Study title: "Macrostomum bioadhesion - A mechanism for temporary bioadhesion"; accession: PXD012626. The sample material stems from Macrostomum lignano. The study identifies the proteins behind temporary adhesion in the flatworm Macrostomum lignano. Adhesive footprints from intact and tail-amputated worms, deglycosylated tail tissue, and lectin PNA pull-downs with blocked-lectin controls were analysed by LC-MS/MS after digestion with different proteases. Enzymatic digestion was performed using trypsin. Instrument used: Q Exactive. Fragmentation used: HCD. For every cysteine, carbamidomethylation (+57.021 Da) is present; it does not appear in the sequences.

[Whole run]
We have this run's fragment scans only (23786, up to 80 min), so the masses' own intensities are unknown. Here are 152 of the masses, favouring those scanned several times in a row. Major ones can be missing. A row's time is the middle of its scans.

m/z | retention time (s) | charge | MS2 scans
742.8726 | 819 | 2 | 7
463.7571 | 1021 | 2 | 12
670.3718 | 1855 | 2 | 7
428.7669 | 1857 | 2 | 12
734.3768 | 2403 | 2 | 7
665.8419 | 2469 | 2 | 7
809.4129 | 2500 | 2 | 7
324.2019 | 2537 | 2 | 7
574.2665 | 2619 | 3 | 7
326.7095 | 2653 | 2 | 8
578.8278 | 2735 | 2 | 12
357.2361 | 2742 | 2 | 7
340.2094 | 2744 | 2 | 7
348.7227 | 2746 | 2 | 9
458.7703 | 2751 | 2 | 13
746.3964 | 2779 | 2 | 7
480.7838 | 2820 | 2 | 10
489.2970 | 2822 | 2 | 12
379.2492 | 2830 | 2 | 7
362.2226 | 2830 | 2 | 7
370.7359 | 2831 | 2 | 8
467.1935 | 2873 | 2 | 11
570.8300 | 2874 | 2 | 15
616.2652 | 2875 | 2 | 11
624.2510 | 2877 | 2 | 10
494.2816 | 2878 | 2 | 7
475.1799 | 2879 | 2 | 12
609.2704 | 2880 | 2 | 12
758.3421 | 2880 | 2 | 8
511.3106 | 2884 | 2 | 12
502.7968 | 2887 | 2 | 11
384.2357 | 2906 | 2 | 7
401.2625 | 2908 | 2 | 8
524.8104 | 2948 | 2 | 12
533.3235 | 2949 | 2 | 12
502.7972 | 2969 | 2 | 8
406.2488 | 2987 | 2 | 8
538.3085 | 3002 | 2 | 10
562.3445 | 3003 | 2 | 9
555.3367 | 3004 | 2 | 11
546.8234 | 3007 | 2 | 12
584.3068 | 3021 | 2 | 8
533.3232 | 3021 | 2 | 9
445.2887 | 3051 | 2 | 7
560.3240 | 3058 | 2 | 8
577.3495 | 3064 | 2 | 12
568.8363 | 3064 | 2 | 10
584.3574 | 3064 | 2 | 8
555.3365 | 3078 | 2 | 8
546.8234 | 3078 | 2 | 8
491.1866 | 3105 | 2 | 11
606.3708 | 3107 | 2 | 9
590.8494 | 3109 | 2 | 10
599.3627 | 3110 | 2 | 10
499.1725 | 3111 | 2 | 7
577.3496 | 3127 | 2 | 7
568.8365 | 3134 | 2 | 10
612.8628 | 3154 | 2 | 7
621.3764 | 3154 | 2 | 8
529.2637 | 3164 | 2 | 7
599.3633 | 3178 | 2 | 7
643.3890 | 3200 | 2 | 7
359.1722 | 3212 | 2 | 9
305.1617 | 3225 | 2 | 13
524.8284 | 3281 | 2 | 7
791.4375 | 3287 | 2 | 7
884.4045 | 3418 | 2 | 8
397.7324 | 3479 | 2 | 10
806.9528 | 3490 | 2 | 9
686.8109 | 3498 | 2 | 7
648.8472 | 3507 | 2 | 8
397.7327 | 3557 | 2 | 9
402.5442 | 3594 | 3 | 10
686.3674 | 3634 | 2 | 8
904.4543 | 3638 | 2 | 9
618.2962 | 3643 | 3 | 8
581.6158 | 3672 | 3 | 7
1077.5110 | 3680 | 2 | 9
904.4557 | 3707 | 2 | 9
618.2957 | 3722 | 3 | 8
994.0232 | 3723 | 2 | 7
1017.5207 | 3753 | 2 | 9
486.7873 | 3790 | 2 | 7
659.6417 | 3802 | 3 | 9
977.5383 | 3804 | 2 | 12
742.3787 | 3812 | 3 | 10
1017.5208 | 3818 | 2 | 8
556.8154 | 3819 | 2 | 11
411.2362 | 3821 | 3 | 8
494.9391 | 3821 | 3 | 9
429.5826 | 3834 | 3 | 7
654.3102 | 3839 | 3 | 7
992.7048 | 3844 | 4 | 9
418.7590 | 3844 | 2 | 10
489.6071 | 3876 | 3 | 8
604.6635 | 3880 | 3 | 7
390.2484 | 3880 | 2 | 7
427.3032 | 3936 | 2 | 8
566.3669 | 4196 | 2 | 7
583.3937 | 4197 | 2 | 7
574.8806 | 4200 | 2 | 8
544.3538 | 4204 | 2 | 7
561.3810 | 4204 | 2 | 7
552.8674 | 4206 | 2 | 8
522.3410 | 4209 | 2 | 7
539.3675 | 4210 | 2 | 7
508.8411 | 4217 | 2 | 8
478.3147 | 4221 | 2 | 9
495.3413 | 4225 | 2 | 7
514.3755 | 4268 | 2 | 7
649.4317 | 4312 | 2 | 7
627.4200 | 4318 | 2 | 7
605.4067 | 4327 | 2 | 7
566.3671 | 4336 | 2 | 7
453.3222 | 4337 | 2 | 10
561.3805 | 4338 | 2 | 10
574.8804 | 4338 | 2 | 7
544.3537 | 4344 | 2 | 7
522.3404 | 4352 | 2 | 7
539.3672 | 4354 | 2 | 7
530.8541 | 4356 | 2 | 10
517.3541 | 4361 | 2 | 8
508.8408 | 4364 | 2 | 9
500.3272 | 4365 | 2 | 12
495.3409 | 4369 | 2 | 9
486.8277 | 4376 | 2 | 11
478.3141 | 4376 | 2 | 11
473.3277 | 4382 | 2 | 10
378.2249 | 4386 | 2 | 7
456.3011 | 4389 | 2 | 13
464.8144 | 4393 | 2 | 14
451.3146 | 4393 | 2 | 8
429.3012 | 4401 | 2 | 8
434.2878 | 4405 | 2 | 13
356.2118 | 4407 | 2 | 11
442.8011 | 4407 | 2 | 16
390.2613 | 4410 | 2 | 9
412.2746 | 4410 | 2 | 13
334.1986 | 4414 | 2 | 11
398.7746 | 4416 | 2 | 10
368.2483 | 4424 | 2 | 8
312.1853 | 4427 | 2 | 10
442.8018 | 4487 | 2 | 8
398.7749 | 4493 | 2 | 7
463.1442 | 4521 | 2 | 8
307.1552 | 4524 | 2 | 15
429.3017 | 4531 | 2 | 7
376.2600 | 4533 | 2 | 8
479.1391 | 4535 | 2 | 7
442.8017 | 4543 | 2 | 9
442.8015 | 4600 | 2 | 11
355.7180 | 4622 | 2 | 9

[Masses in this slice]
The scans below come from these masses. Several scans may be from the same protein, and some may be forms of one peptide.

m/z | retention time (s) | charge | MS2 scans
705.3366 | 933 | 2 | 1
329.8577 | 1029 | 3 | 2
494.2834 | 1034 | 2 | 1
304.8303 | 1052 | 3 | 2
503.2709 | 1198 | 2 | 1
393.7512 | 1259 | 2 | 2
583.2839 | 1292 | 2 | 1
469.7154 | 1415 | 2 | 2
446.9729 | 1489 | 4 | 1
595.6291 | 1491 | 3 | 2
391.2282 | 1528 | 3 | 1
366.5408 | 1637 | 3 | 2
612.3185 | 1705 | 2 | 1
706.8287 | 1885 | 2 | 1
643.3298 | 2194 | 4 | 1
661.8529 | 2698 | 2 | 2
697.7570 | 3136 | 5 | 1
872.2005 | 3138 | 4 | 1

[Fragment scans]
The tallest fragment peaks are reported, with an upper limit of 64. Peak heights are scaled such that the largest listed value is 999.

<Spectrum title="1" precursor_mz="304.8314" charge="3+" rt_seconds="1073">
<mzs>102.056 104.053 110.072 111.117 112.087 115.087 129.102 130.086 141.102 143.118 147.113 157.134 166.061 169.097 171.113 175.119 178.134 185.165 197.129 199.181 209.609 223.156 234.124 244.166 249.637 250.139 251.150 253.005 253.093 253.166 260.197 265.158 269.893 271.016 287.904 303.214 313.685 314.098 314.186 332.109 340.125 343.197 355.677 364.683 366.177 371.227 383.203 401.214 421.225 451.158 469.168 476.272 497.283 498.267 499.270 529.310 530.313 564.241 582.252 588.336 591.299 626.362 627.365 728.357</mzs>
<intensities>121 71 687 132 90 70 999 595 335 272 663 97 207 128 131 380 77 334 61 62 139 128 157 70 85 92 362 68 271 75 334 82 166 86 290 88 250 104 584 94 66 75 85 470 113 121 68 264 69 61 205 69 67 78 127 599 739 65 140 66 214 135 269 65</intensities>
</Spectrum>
Fragment ions:
147.113 y1
260.197 y2
476.272 y4
591.299 y5
728.357 y6
364.683 y6++
421.225 y7++
129.102 y1-H2O
130.086 y1-NH3
371.227 y3-H2O
355.677 y6-H2O++
157.134 a2
314.098 int(DSE-H2O)
332.109 int(DSE)
340.125 int(HDS)
366.177 int(LHD)
469.168 int(HDSE)
102.056 imm(E)
110.072 imm(H)
Candidate: ALHDSELK 99%
From: IF rod domain-containing protein (BOX15_Mlig002432g2, A0A267DRI3)

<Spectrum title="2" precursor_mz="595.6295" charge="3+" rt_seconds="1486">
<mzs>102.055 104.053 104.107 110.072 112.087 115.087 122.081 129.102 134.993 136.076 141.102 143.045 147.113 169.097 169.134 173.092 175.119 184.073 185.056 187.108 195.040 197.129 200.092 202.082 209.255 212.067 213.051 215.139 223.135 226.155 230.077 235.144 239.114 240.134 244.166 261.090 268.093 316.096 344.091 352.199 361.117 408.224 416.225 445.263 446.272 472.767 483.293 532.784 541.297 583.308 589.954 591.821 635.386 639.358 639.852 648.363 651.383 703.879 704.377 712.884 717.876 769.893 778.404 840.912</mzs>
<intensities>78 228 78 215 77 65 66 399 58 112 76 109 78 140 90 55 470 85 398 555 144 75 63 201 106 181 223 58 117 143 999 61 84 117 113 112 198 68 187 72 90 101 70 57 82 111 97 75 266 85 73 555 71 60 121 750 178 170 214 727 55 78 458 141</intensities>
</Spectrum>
Fragment ions:
175.119 y1
445.263 y3
223.135 y3++
416.225 y6++
472.767 y7++
541.297 y8++
591.821 y9++
648.363 y10++
712.884 y11++
778.404 y12++
230.077 b2
361.117 b3
532.784 y8-NH3++
583.308 y9-NH3++
639.358 y10-H2O++
639.852 y10-NH3++
703.879 y11-H2O++
704.377 y11-NH3++
769.893 y12-NH3++
212.067 b2-H2O
213.051 b2-NH3
344.091 b3-NH3
202.082 a2
589.954 precursor-NH3+++
197.129 int(LT-H2O)
215.139 int(LT)
239.114 int(TH)
261.090 int(ME)
352.199 int(LTH)
102.055 imm(E)
104.053 imm(M)
110.072 imm(H)
112.087 imm(R-NH3)
Candidate: DNMELTHLKEENRR 99%
From: IF rod domain-containing protein (BOX15_Mlig002432g2, A0A267DRI3)

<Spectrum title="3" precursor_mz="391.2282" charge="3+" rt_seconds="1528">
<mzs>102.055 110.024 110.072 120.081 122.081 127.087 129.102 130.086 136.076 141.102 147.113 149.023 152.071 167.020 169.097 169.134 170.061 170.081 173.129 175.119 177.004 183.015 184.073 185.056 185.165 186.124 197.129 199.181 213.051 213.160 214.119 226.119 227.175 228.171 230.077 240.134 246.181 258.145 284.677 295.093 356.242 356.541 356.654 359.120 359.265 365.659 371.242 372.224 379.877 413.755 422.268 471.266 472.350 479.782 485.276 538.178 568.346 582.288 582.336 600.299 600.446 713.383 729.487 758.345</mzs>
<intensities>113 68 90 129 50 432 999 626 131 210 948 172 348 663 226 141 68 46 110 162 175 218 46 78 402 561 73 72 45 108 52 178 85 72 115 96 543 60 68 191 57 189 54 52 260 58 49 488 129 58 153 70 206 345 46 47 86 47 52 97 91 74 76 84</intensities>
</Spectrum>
Fragment ions:
147.113 y1
246.181 y2
359.265 y3
472.350 y4
600.446 y5
729.487 y6
422.268 y7++
479.782 y8++
214.119 b2
129.102 y1-H2O
130.086 y1-NH3
228.171 y2-H2O
356.242 y6-H2O++
413.755 y7-NH3++
471.266 y8-NH3++
186.124 a2
359.120 int(DNE)
485.276 int(NEKL)
102.055 imm(E)
Candidate: NVDNEKLIVK 99%
From: IF rod domain-containing protein (BOX15_Mlig002432g2, A0A267DRI3)

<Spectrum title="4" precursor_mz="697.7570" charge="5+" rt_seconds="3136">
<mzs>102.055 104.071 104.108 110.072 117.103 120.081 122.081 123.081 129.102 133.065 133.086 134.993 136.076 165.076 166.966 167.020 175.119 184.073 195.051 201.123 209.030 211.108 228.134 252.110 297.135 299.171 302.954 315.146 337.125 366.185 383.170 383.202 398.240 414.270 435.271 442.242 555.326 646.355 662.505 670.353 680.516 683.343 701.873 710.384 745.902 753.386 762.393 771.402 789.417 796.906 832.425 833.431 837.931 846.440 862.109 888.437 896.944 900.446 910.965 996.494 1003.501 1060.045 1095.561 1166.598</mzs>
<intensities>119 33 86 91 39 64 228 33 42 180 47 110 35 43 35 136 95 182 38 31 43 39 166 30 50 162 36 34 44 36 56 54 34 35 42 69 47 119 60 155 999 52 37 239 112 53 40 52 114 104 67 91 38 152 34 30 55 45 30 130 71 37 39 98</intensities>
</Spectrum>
Fragment ions:
175.119 y1
435.271 y3
646.355 y10++
710.384 y11++
745.902 y12++
789.417 y13++
846.440 y14++
910.965 y15++
1003.501 y17++
1060.045 y18++
862.109 y22+++
442.242 b4
555.326 b5
670.353 b6
771.402 b7
900.446 b8
683.343 b12++
796.906 b14++
832.425 b15++
896.944 b16++
701.873 y11-NH3++
837.931 y14-NH3++
753.386 b7-H2O
888.437 b16-NH3++
299.171 int(INA)
102.055 imm(E)
110.072 imm(H)
120.081 imm(F)
Candidate: LRGDLDTETLNHINAENSAQSLREELEFLR via the M+1 peak 99%
From: IF rod domain-containing protein (BOX15_Mlig002432g2, A0A267DRI3)

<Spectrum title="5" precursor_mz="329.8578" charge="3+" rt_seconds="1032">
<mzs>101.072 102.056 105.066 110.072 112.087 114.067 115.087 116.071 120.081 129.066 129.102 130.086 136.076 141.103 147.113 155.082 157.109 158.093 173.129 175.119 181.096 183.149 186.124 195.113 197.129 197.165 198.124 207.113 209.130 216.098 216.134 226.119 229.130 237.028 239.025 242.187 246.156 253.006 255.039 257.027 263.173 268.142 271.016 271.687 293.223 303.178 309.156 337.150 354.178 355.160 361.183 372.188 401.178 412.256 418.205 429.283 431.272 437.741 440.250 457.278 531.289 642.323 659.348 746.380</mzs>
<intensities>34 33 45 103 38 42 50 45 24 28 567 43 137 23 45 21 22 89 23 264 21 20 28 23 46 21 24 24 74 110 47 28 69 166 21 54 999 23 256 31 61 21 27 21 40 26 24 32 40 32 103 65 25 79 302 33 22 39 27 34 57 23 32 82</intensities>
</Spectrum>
Fragment ions:
175.119 y1
246.156 y2
361.183 y3
181.096 y3++
418.205 y4
531.289 y5
659.348 y6
746.380 y7
437.741 y8++
242.187 b2
457.278 b4
157.109 y1-H2O
158.093 y1-NH3
229.130 y2-NH3
401.178 y4-NH3
642.323 y6-NH3
440.250 b4-NH3
429.283 a4
198.124 int(KS-H2O)
216.098 int(SQ)
216.134 int(KS)
101.072 imm(Q)
112.087 imm(R-NH3)
Candidate: IKSQIGDAR 99%
From: IF rod domain-containing protein (BOX15_Mlig002432g2, A0A267DRI3)

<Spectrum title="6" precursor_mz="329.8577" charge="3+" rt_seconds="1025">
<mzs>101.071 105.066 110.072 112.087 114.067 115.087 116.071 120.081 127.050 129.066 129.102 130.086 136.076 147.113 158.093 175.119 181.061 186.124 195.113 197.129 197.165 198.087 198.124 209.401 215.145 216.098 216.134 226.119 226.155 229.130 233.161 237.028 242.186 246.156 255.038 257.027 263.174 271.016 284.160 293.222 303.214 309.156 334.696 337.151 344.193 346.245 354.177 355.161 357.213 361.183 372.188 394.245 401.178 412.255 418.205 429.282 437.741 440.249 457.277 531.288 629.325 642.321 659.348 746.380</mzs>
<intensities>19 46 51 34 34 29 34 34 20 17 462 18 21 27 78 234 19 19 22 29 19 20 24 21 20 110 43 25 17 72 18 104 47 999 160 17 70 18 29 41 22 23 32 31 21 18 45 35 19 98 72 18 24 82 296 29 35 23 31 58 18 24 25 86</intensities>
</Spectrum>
The same precursor as scan 5 and at about the same time. The peaks in common include that scan's y1, y2, y3, y4, y5, y6, y7 and y8++.
Fragment ions:
175.119 y1
246.156 y2
361.183 y3
418.205 y4
531.288 y5
659.348 y6
746.380 y7
437.741 y8++
242.186 b2
457.277 b4
158.093 y1-NH3
229.130 y2-NH3
401.178 y4-NH3
642.321 y6-NH3
440.249 b4-NH3
429.282 a4
198.087 int(SQ-H2O)
198.124 int(KS-H2O)
216.098 int(SQ)
216.134 int(KS)
344.193 int(KSQ)
101.071 imm(Q)
112.087 imm(R-NH3)
Candidate: IKSQIGDAR 99%
From: IF rod domain-containing protein (BOX15_Mlig002432g2, A0A267DRI3)

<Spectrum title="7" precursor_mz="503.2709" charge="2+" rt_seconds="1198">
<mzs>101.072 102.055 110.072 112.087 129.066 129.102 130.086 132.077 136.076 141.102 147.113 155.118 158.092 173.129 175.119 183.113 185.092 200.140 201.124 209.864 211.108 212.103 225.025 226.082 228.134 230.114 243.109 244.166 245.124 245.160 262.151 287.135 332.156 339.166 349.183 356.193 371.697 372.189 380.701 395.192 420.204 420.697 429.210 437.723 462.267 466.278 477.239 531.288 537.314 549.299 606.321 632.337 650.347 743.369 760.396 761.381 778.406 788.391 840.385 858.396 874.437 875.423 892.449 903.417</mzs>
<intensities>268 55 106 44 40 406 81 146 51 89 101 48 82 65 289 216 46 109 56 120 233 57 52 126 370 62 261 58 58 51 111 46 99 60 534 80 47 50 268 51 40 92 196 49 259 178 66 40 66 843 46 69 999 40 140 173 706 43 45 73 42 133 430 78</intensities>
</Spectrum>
Fragment ions:
175.119 y1
262.151 y2
349.183 y3
462.267 y4
549.299 y5
650.347 y6
778.406 y7
892.449 y8
228.134 b2
356.193 b3
158.092 y1-NH3
245.124 y2-NH3
332.156 y3-NH3
531.288 y5-H2O
632.337 y6-H2O
760.396 y7-H2O
761.381 y7-NH3
380.701 y7-H2O++
874.437 y8-H2O
875.423 y8-NH3
437.723 y8-H2O++
211.108 b2-NH3
339.166 b3-NH3
200.140 a2
173.129 int(SI-CO)
183.113 int(SI-H2O)
201.124 int(SI)
212.103 int(QT-H2O)
230.114 int(QT)
243.109 int(NQ)
101.072 imm(Q)
112.087 imm(R-NH3)
Candidate: INQTSISSR 99%
From: IF rod domain-containing protein (BOX15_Mlig002432g2, A0A267DRI3)

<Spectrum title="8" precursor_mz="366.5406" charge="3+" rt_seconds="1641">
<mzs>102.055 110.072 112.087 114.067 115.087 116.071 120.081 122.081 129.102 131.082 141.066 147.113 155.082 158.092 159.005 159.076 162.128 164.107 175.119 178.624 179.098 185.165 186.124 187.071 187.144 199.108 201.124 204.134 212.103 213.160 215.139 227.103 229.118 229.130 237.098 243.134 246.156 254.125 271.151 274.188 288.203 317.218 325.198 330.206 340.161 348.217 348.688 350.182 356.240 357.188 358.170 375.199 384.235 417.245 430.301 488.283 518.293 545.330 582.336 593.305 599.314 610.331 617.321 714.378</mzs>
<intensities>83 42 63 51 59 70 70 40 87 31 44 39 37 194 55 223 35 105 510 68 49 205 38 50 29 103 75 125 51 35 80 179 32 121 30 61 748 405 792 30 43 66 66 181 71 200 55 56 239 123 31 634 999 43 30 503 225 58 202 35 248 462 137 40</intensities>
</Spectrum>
Fragment ions:
175.119 y1
246.156 y2
375.199 y3
488.283 y4
617.321 y5
714.378 y6
271.151 b2
384.235 b3
610.331 b5
158.092 y1-NH3
229.130 y2-NH3
357.188 y3-H2O
358.170 y3-NH3
179.098 y3-H2O++
599.314 y5-H2O
348.688 y6-H2O++
254.125 b2-NH3
593.305 b5-NH3
356.240 a3
582.336 a5
199.108 int(PE-CO)
215.139 int(EL-CO)
227.103 int(PE)
243.134 int(EL)
102.055 imm(E)
112.087 imm(R-NH3)
Candidate: NRIPELEAR 99%
From: IF rod domain-containing protein (BOX15_Mlig002432g2, A0A267DRI3)

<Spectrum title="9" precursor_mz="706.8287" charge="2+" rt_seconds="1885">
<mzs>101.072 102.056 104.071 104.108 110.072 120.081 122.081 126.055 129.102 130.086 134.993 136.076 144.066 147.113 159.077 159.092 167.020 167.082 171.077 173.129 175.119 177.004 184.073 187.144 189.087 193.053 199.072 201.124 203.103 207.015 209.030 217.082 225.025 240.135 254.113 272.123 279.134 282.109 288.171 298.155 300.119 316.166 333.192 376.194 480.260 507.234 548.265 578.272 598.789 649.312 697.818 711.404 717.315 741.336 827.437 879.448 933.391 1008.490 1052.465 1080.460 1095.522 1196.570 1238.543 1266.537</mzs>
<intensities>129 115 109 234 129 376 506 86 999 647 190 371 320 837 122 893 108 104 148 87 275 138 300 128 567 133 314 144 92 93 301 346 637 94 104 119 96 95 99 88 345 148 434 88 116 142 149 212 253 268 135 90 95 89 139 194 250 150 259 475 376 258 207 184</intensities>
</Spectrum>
Fragment ions:
147.113 y1
333.192 y2
480.260 y3
879.448 y6
1008.490 y7
1095.522 y8
548.265 y8++
1196.570 y9
598.789 y9++
649.312 y10++
217.082 b2
933.391 b8
1080.460 b9
1266.537 b10
129.102 y1-H2O
130.086 y1-NH3
316.166 y2-NH3
199.072 b2-H2O
300.119 b3-H2O
189.087 a2
1052.465 a9
1238.543 a10
697.818 precursor-H2O++
203.103 int(TT)
102.056 imm(E)
120.081 imm(F)
159.092 imm(W)
Candidate: DTTSENREFWK 99%
From: IF rod domain-containing protein (BOX15_Mlig002432g2, A0A267DRI3)

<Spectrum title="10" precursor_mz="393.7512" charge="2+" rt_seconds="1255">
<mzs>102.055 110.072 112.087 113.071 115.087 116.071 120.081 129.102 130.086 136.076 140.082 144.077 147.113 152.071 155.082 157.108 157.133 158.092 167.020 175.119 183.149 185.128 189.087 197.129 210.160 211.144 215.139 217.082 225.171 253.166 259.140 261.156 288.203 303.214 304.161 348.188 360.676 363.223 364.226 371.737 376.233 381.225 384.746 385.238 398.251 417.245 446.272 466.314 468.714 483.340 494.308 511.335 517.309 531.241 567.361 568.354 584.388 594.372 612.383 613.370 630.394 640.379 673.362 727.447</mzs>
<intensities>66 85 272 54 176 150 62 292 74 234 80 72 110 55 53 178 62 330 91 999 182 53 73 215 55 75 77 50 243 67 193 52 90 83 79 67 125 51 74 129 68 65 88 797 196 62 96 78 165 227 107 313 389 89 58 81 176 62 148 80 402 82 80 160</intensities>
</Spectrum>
Fragment ions:
175.119 y1
288.203 y2
446.272 y4
517.309 y5
630.394 y6
398.251 b4
612.383 b6
157.108 y1-H2O
158.092 y1-NH3
613.370 y6-NH3
253.166 b2-NH3
381.225 b4-NH3
594.372 b6-H2O
584.388 a6
384.746 precursor-H2O++
385.238 precursor-NH3++
112.087 imm(R-NH3)
Candidate: RIAGTLR 70%; else RLALGTR 20%
The evidence is split between these peptides.
From: Helicase ATP-binding domain-containing protein (A0A1I8FGL2), if the peptide is right

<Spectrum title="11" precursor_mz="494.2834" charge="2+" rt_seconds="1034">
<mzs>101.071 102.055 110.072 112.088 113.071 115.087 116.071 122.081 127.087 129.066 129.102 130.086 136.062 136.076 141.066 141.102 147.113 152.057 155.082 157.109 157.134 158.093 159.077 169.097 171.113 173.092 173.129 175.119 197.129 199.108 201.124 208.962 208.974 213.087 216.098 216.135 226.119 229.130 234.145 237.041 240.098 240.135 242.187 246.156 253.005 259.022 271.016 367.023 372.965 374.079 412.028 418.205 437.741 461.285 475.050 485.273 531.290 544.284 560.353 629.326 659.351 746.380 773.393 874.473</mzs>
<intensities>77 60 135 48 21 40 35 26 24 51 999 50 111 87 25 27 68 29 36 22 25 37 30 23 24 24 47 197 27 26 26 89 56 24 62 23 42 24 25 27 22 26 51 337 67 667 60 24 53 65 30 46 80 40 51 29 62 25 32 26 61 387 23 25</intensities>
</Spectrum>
The same neutral mass as scan 5, at another charge and at about the same time. The peaks in common include that scan's b2, y1, y2, y4, y5, y6, y7 and y8++.
Fragment ions:
175.119 y1
246.156 y2
418.205 y4
531.290 y5
659.351 y6
746.380 y7
874.473 y8
437.741 y8++
242.187 b2
157.109 y1-H2O
158.093 y1-NH3
229.130 y2-NH3
485.273 precursor-H2O++
101.071 imm(Q)
112.088 imm(R-NH3)
Candidate: IKSQIGDAR 99%
From: IF rod domain-containing protein (BOX15_Mlig002432g2, A0A267DRI3)

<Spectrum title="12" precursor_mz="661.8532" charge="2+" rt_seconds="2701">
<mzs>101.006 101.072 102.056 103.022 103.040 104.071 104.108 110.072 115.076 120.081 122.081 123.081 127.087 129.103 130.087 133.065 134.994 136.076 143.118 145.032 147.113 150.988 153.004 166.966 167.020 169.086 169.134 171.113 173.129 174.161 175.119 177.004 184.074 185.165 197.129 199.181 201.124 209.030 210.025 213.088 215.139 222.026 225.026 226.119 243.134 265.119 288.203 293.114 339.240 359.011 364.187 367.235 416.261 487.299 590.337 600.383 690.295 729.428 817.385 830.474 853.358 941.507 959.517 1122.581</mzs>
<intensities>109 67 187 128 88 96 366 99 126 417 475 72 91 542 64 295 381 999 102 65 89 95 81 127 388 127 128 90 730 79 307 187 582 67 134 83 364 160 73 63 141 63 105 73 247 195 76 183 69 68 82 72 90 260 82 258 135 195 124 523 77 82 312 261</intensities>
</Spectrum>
Fragment ions:
175.119 y1
288.203 y2
416.261 y3
487.299 y4
600.383 y5
729.428 y6
830.474 y7
959.517 y8
1122.581 y9
201.124 b2
364.187 b3
941.507 y8-H2O
173.129 a2
101.072 imm(Q)
102.056 imm(E)
136.076 imm(Y)
Candidate: SLYETELAQLR 99%
From: IF rod domain-containing protein (BOX15_Mlig002432g2, A0A267DRI3)

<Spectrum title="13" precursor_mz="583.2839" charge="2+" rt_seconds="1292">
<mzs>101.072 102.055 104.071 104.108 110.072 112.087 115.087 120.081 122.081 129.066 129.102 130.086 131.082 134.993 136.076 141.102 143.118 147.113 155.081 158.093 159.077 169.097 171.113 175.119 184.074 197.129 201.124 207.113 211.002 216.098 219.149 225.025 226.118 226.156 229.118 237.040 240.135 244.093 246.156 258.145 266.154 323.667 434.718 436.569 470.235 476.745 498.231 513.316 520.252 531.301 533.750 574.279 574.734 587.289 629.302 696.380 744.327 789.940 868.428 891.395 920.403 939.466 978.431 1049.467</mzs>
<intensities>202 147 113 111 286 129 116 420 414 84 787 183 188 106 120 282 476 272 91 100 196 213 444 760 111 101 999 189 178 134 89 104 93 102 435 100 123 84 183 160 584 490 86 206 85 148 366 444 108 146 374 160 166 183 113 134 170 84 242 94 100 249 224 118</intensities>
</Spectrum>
Fragment ions:
175.119 y1
246.156 y2
531.301 y4
323.667 y5++
498.231 y8++
533.750 y9++
171.113 b2
258.145 b3
920.403 b8
158.093 y1-NH3
629.302 y5-NH3
744.327 y6-NH3
891.395 y7-NH3
978.431 y8-NH3
1049.467 y9-NH3
240.135 b3-H2O
143.118 a2
574.279 precursor-H2O++
102.055 imm(E)
112.087 imm(R-NH3)
120.081 imm(F)
Candidate: VASFDDERAR 99%
From: IF rod domain-containing protein (BOX15_Mlig002432g2, A0A267DRI3)

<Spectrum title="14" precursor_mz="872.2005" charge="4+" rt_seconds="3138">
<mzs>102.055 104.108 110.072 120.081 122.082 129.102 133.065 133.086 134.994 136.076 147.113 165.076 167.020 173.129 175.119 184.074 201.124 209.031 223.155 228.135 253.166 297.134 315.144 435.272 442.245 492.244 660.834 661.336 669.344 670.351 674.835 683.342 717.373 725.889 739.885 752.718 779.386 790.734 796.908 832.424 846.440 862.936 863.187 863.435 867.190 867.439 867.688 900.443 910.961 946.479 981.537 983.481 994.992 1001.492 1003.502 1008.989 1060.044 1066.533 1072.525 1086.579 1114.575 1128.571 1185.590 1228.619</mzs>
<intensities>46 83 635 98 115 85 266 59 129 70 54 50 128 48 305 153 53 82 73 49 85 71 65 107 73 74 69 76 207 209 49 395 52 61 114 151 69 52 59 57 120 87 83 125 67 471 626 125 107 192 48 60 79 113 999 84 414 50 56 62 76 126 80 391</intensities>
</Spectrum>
Fragment ions:
175.119 y1
435.272 y3
846.440 y14++
910.961 y15++
946.479 y16++
1003.502 y17++
669.344 y17+++
1060.044 y18++
1128.571 y19++
752.718 y19+++
1185.590 y20++
790.734 y20+++
442.245 b4
670.351 b6
900.443 b8
1001.492 b9
1114.575 b10
1228.619 b11
683.342 b12++
739.885 b13++
796.908 b14++
832.424 b15++
994.992 y17-NH3++
253.166 b2-NH3
983.481 b9-H2O
492.244 b9-H2O++
674.835 b12-NH3++
1086.579 a10
867.190 precursor-H2O++++
867.439 precursor-NH3++++
173.129 int(SL-CO)
201.124 int(SL)
228.135 int(LN)
102.055 imm(E)
110.072 imm(H)
120.081 imm(F)
867.688 precursor-NH3++++ isotope
Candidate: LRGDLDTETLNHINAENSAQSLREELEFLR via the M+2 peak 90%
From: IF rod domain-containing protein (BOX15_Mlig002432g2, A0A267DRI3)

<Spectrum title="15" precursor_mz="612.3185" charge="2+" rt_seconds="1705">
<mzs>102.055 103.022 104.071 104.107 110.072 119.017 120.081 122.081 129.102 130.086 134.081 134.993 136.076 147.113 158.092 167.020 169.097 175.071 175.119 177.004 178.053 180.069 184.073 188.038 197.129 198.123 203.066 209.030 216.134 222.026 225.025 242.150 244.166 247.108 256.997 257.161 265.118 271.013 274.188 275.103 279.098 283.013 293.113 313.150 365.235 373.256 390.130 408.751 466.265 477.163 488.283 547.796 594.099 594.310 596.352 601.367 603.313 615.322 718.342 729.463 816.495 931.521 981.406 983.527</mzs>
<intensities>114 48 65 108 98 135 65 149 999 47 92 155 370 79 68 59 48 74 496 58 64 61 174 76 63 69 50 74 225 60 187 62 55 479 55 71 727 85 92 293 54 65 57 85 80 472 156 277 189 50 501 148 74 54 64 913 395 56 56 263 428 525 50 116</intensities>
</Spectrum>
Fragment ions:
175.119 y1
274.188 y2
373.256 y3
488.283 y4
601.367 y5
729.463 y6
365.235 y6++
816.495 y7
408.751 y7++
931.521 y8
466.265 y8++
547.796 y9++
293.113 b2
158.092 y1-NH3
257.161 y2-NH3
275.103 b2-H2O
390.130 b3-H2O
477.163 b4-H2O
718.342 b6-H2O
102.055 a1
265.118 a2
603.313 precursor-H2O++
175.071 int(DS-CO)
198.123 int(SK-H2O)
203.066 int(DS)
216.134 int(SK)
279.098 int(YD)
136.076 imm(Y)
Candidate: EYDSKLDVVR 99%
From: IF rod domain-containing protein (BOX15_Mlig002432g2, A0A267DRI3)

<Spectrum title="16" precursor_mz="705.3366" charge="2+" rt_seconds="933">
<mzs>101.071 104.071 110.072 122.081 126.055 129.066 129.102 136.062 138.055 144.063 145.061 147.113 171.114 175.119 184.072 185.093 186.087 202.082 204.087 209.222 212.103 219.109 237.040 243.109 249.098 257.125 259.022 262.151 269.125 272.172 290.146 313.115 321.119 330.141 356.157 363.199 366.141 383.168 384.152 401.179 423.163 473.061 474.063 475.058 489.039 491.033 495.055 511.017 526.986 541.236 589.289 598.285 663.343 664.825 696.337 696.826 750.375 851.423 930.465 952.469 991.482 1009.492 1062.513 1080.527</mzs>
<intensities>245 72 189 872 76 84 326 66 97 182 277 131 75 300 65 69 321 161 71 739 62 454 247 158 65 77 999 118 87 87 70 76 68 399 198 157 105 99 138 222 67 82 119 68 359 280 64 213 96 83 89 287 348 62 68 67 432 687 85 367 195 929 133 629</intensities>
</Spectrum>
Fragment ions:
175.119 y1
262.151 y2
363.199 y3
663.343 y7
750.375 y8
851.423 y9
952.469 y10
1009.492 y11
1080.527 y12
145.061 b2
202.082 b3
330.141 b4
401.179 b5
589.289 y6-NH3
991.482 y11-H2O
1062.513 y12-H2O
184.072 b3-H2O
313.115 b4-NH3
383.168 b5-H2O
384.152 b5-NH3
541.236 b7-H2O
696.337 precursor-H2O++
696.826 precursor-NH3++
129.066 int(AG)
186.087 int(GQ)
243.109 int(GGQ)
257.125 int(GQA)
101.071 imm(Q)
Candidate: SGGQAGTTSGGSVTSR 99%
From: IF rod domain-containing protein (BOX15_Mlig002432g2, A0A267DRI3)

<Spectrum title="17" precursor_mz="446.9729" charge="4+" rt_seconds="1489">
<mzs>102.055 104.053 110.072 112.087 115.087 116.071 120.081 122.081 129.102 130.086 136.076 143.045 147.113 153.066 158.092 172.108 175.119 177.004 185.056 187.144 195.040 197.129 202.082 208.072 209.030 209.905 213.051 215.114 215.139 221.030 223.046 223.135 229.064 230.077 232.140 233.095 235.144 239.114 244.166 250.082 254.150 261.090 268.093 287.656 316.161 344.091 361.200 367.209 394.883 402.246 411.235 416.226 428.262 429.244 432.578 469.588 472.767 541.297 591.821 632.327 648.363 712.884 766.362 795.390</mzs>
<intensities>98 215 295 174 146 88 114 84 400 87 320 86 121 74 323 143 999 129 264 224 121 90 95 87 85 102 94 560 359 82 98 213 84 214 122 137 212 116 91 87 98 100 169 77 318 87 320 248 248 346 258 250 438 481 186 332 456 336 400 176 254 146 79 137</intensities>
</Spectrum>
Same neutral mass as scan 2, at another charge and at about the same time. Recurring here: that scan's y1, y3++, y6++, y7++, y8++, y9++, y10++ and y11++.
Fragment ions:
175.119 y1
223.135 y3++
287.656 y4++
416.226 y6++
472.767 y7++
541.297 y8++
361.200 y8+++
591.821 y9++
394.883 y9+++
648.363 y10++
432.578 y10+++
712.884 y11++
230.077 b2
158.092 y1-NH3
213.051 b2-NH3
344.091 b3-NH3
202.082 a2
102.055 imm(E)
104.053 imm(M)
110.072 imm(H)
112.087 imm(R-NH3)
Candidate: DNMELTHLKEENRR 99%
From: IF rod domain-containing protein (BOX15_Mlig002432g2, A0A267DRI3)

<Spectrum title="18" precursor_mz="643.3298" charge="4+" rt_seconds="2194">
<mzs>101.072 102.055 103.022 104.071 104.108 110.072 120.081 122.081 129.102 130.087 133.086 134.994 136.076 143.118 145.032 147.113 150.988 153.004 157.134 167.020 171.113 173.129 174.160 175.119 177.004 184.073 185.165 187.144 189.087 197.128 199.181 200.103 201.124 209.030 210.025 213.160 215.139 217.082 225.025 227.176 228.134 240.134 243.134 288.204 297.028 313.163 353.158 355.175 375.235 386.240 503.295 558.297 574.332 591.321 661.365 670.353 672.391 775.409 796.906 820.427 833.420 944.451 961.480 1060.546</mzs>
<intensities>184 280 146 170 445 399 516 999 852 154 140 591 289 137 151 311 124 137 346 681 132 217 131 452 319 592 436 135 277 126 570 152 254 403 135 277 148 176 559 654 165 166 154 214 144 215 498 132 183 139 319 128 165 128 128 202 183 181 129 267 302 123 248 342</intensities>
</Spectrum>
Fragment ions:
175.119 y1
288.204 y2
375.235 y3
503.295 y4
574.332 y5
661.365 y6
775.409 y7
670.353 b6
796.906 b14++
101.072 imm(Q)
102.055 imm(E)
110.072 imm(H)
Candidate: LRGDLDTETLNHINAENSAQSLR via the M+3 peak 90%
From: IF rod domain-containing protein (BOX15_Mlig002432g2, A0A267DRI3)

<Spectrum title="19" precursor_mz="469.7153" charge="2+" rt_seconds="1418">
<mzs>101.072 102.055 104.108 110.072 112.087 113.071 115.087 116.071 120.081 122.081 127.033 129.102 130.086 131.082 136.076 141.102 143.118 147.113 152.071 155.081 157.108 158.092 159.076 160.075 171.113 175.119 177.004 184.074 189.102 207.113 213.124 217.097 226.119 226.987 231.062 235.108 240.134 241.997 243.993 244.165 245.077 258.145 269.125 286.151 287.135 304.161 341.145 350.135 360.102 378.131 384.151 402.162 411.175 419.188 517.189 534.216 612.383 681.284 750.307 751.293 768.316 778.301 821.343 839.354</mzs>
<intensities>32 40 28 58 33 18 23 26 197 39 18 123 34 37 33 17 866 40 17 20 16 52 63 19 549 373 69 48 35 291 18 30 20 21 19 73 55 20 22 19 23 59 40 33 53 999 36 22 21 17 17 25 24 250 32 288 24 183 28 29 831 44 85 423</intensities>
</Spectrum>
Compared with scan 13, the neutral mass is about 227.14 Da lighter. The peaks in common include that scan's b2, b3 and y1. Moved by the same mass: scan 13's y4 to 304.161 (y2 here).
Fragment ions:
175.119 y1
304.161 y2
419.188 y3
534.216 y4
681.284 y5
341.145 y5++
768.316 y6
839.354 y7
171.113 b2
258.145 b3
157.108 y1-H2O
158.092 y1-NH3
286.151 y2-H2O
287.135 y2-NH3
402.162 y3-NH3
517.189 y4-NH3
750.307 y6-H2O
751.293 y6-NH3
821.343 y7-H2O
411.175 y7-H2O++
240.134 b3-H2O
143.118 a2
131.082 int(AS-CO)
159.076 int(AS)
207.113 int(SF-CO)
217.097 int(SF-H2O)
231.062 int(DD)
235.108 int(SF)
245.077 int(DE)
350.135 int(SFD)
360.102 int(DDE)
378.131 int(FDD)
102.055 imm(E)
112.087 imm(R-NH3)
120.081 imm(F)
Candidate: VASFDDER 99%
From: IF rod domain-containing protein (BOX15_Mlig002432g2, A0A267DRI3)

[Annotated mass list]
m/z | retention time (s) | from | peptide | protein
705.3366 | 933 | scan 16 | SGGQAGTTSGGSVTSR | IF rod domain-containing protein (A0A267DRI3)
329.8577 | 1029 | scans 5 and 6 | IKSQIGDAR | IF rod domain-containing protein (A0A267DRI3)
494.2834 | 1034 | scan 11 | IKSQIGDAR | IF rod domain-containing protein (A0A267DRI3)
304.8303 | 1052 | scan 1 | ALHDSELK | IF rod domain-containing protein (A0A267DRI3)
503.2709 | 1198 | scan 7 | INQTSISSR | IF rod domain-containing protein (A0A267DRI3)
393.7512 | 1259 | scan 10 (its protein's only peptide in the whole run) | RIAGTLR (uncertain) | Helicase ATP-binding domain-containing protein (A0A1I8FGL2), if the peptide is right (rests on one peptide)
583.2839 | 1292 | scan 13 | VASFDDERAR | IF rod domain-containing protein (A0A267DRI3)
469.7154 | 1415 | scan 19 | VASFDDER | IF rod domain-containing protein (A0A267DRI3)
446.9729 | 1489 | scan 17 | DNMELTHLKEENRR | IF rod domain-containing protein (A0A267DRI3)
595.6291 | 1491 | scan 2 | DNMELTHLKEENRR | IF rod domain-containing protein (A0A267DRI3)
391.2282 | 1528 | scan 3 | NVDNEKLIVK | IF rod domain-containing protein (A0A267DRI3)
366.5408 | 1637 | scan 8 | NRIPELEAR | IF rod domain-containing protein (A0A267DRI3)
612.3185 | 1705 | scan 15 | EYDSKLDVVR | IF rod domain-containing protein (A0A267DRI3)
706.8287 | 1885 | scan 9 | DTTSENREFWK | IF rod domain-containing protein (A0A267DRI3)
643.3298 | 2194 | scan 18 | LRGDLDTETLNHINAENSAQSLR via the M+3 peak | IF rod domain-containing protein (A0A267DRI3)
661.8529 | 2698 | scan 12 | SLYETELAQLR | IF rod domain-containing protein (A0A267DRI3)
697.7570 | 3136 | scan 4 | LRGDLDTETLNHINAENSAQSLREELEFLR via the M+1 peak | IF rod domain-containing protein (A0A267DRI3)
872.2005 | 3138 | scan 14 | LRGDLDTETLNHINAENSAQSLREELEFLR via the M+2 peak | IF rod domain-containing protein (A0A267DRI3)

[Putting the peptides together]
- Scans 1, 2, 3, 4, 5, 6, 7, 8, 9, 11, 12, 13, 14, 15, 16, 17, 18 and 19: 14 peptides of IF rod domain-containing protein (BOX15_Mlig002432g2, A0A267DRI3). These scans cover residues 20-35, 155-165, 231-240, 255-292, 301-311, 324-333, 354-385, 460-468 and 564-573 of its 641 residues.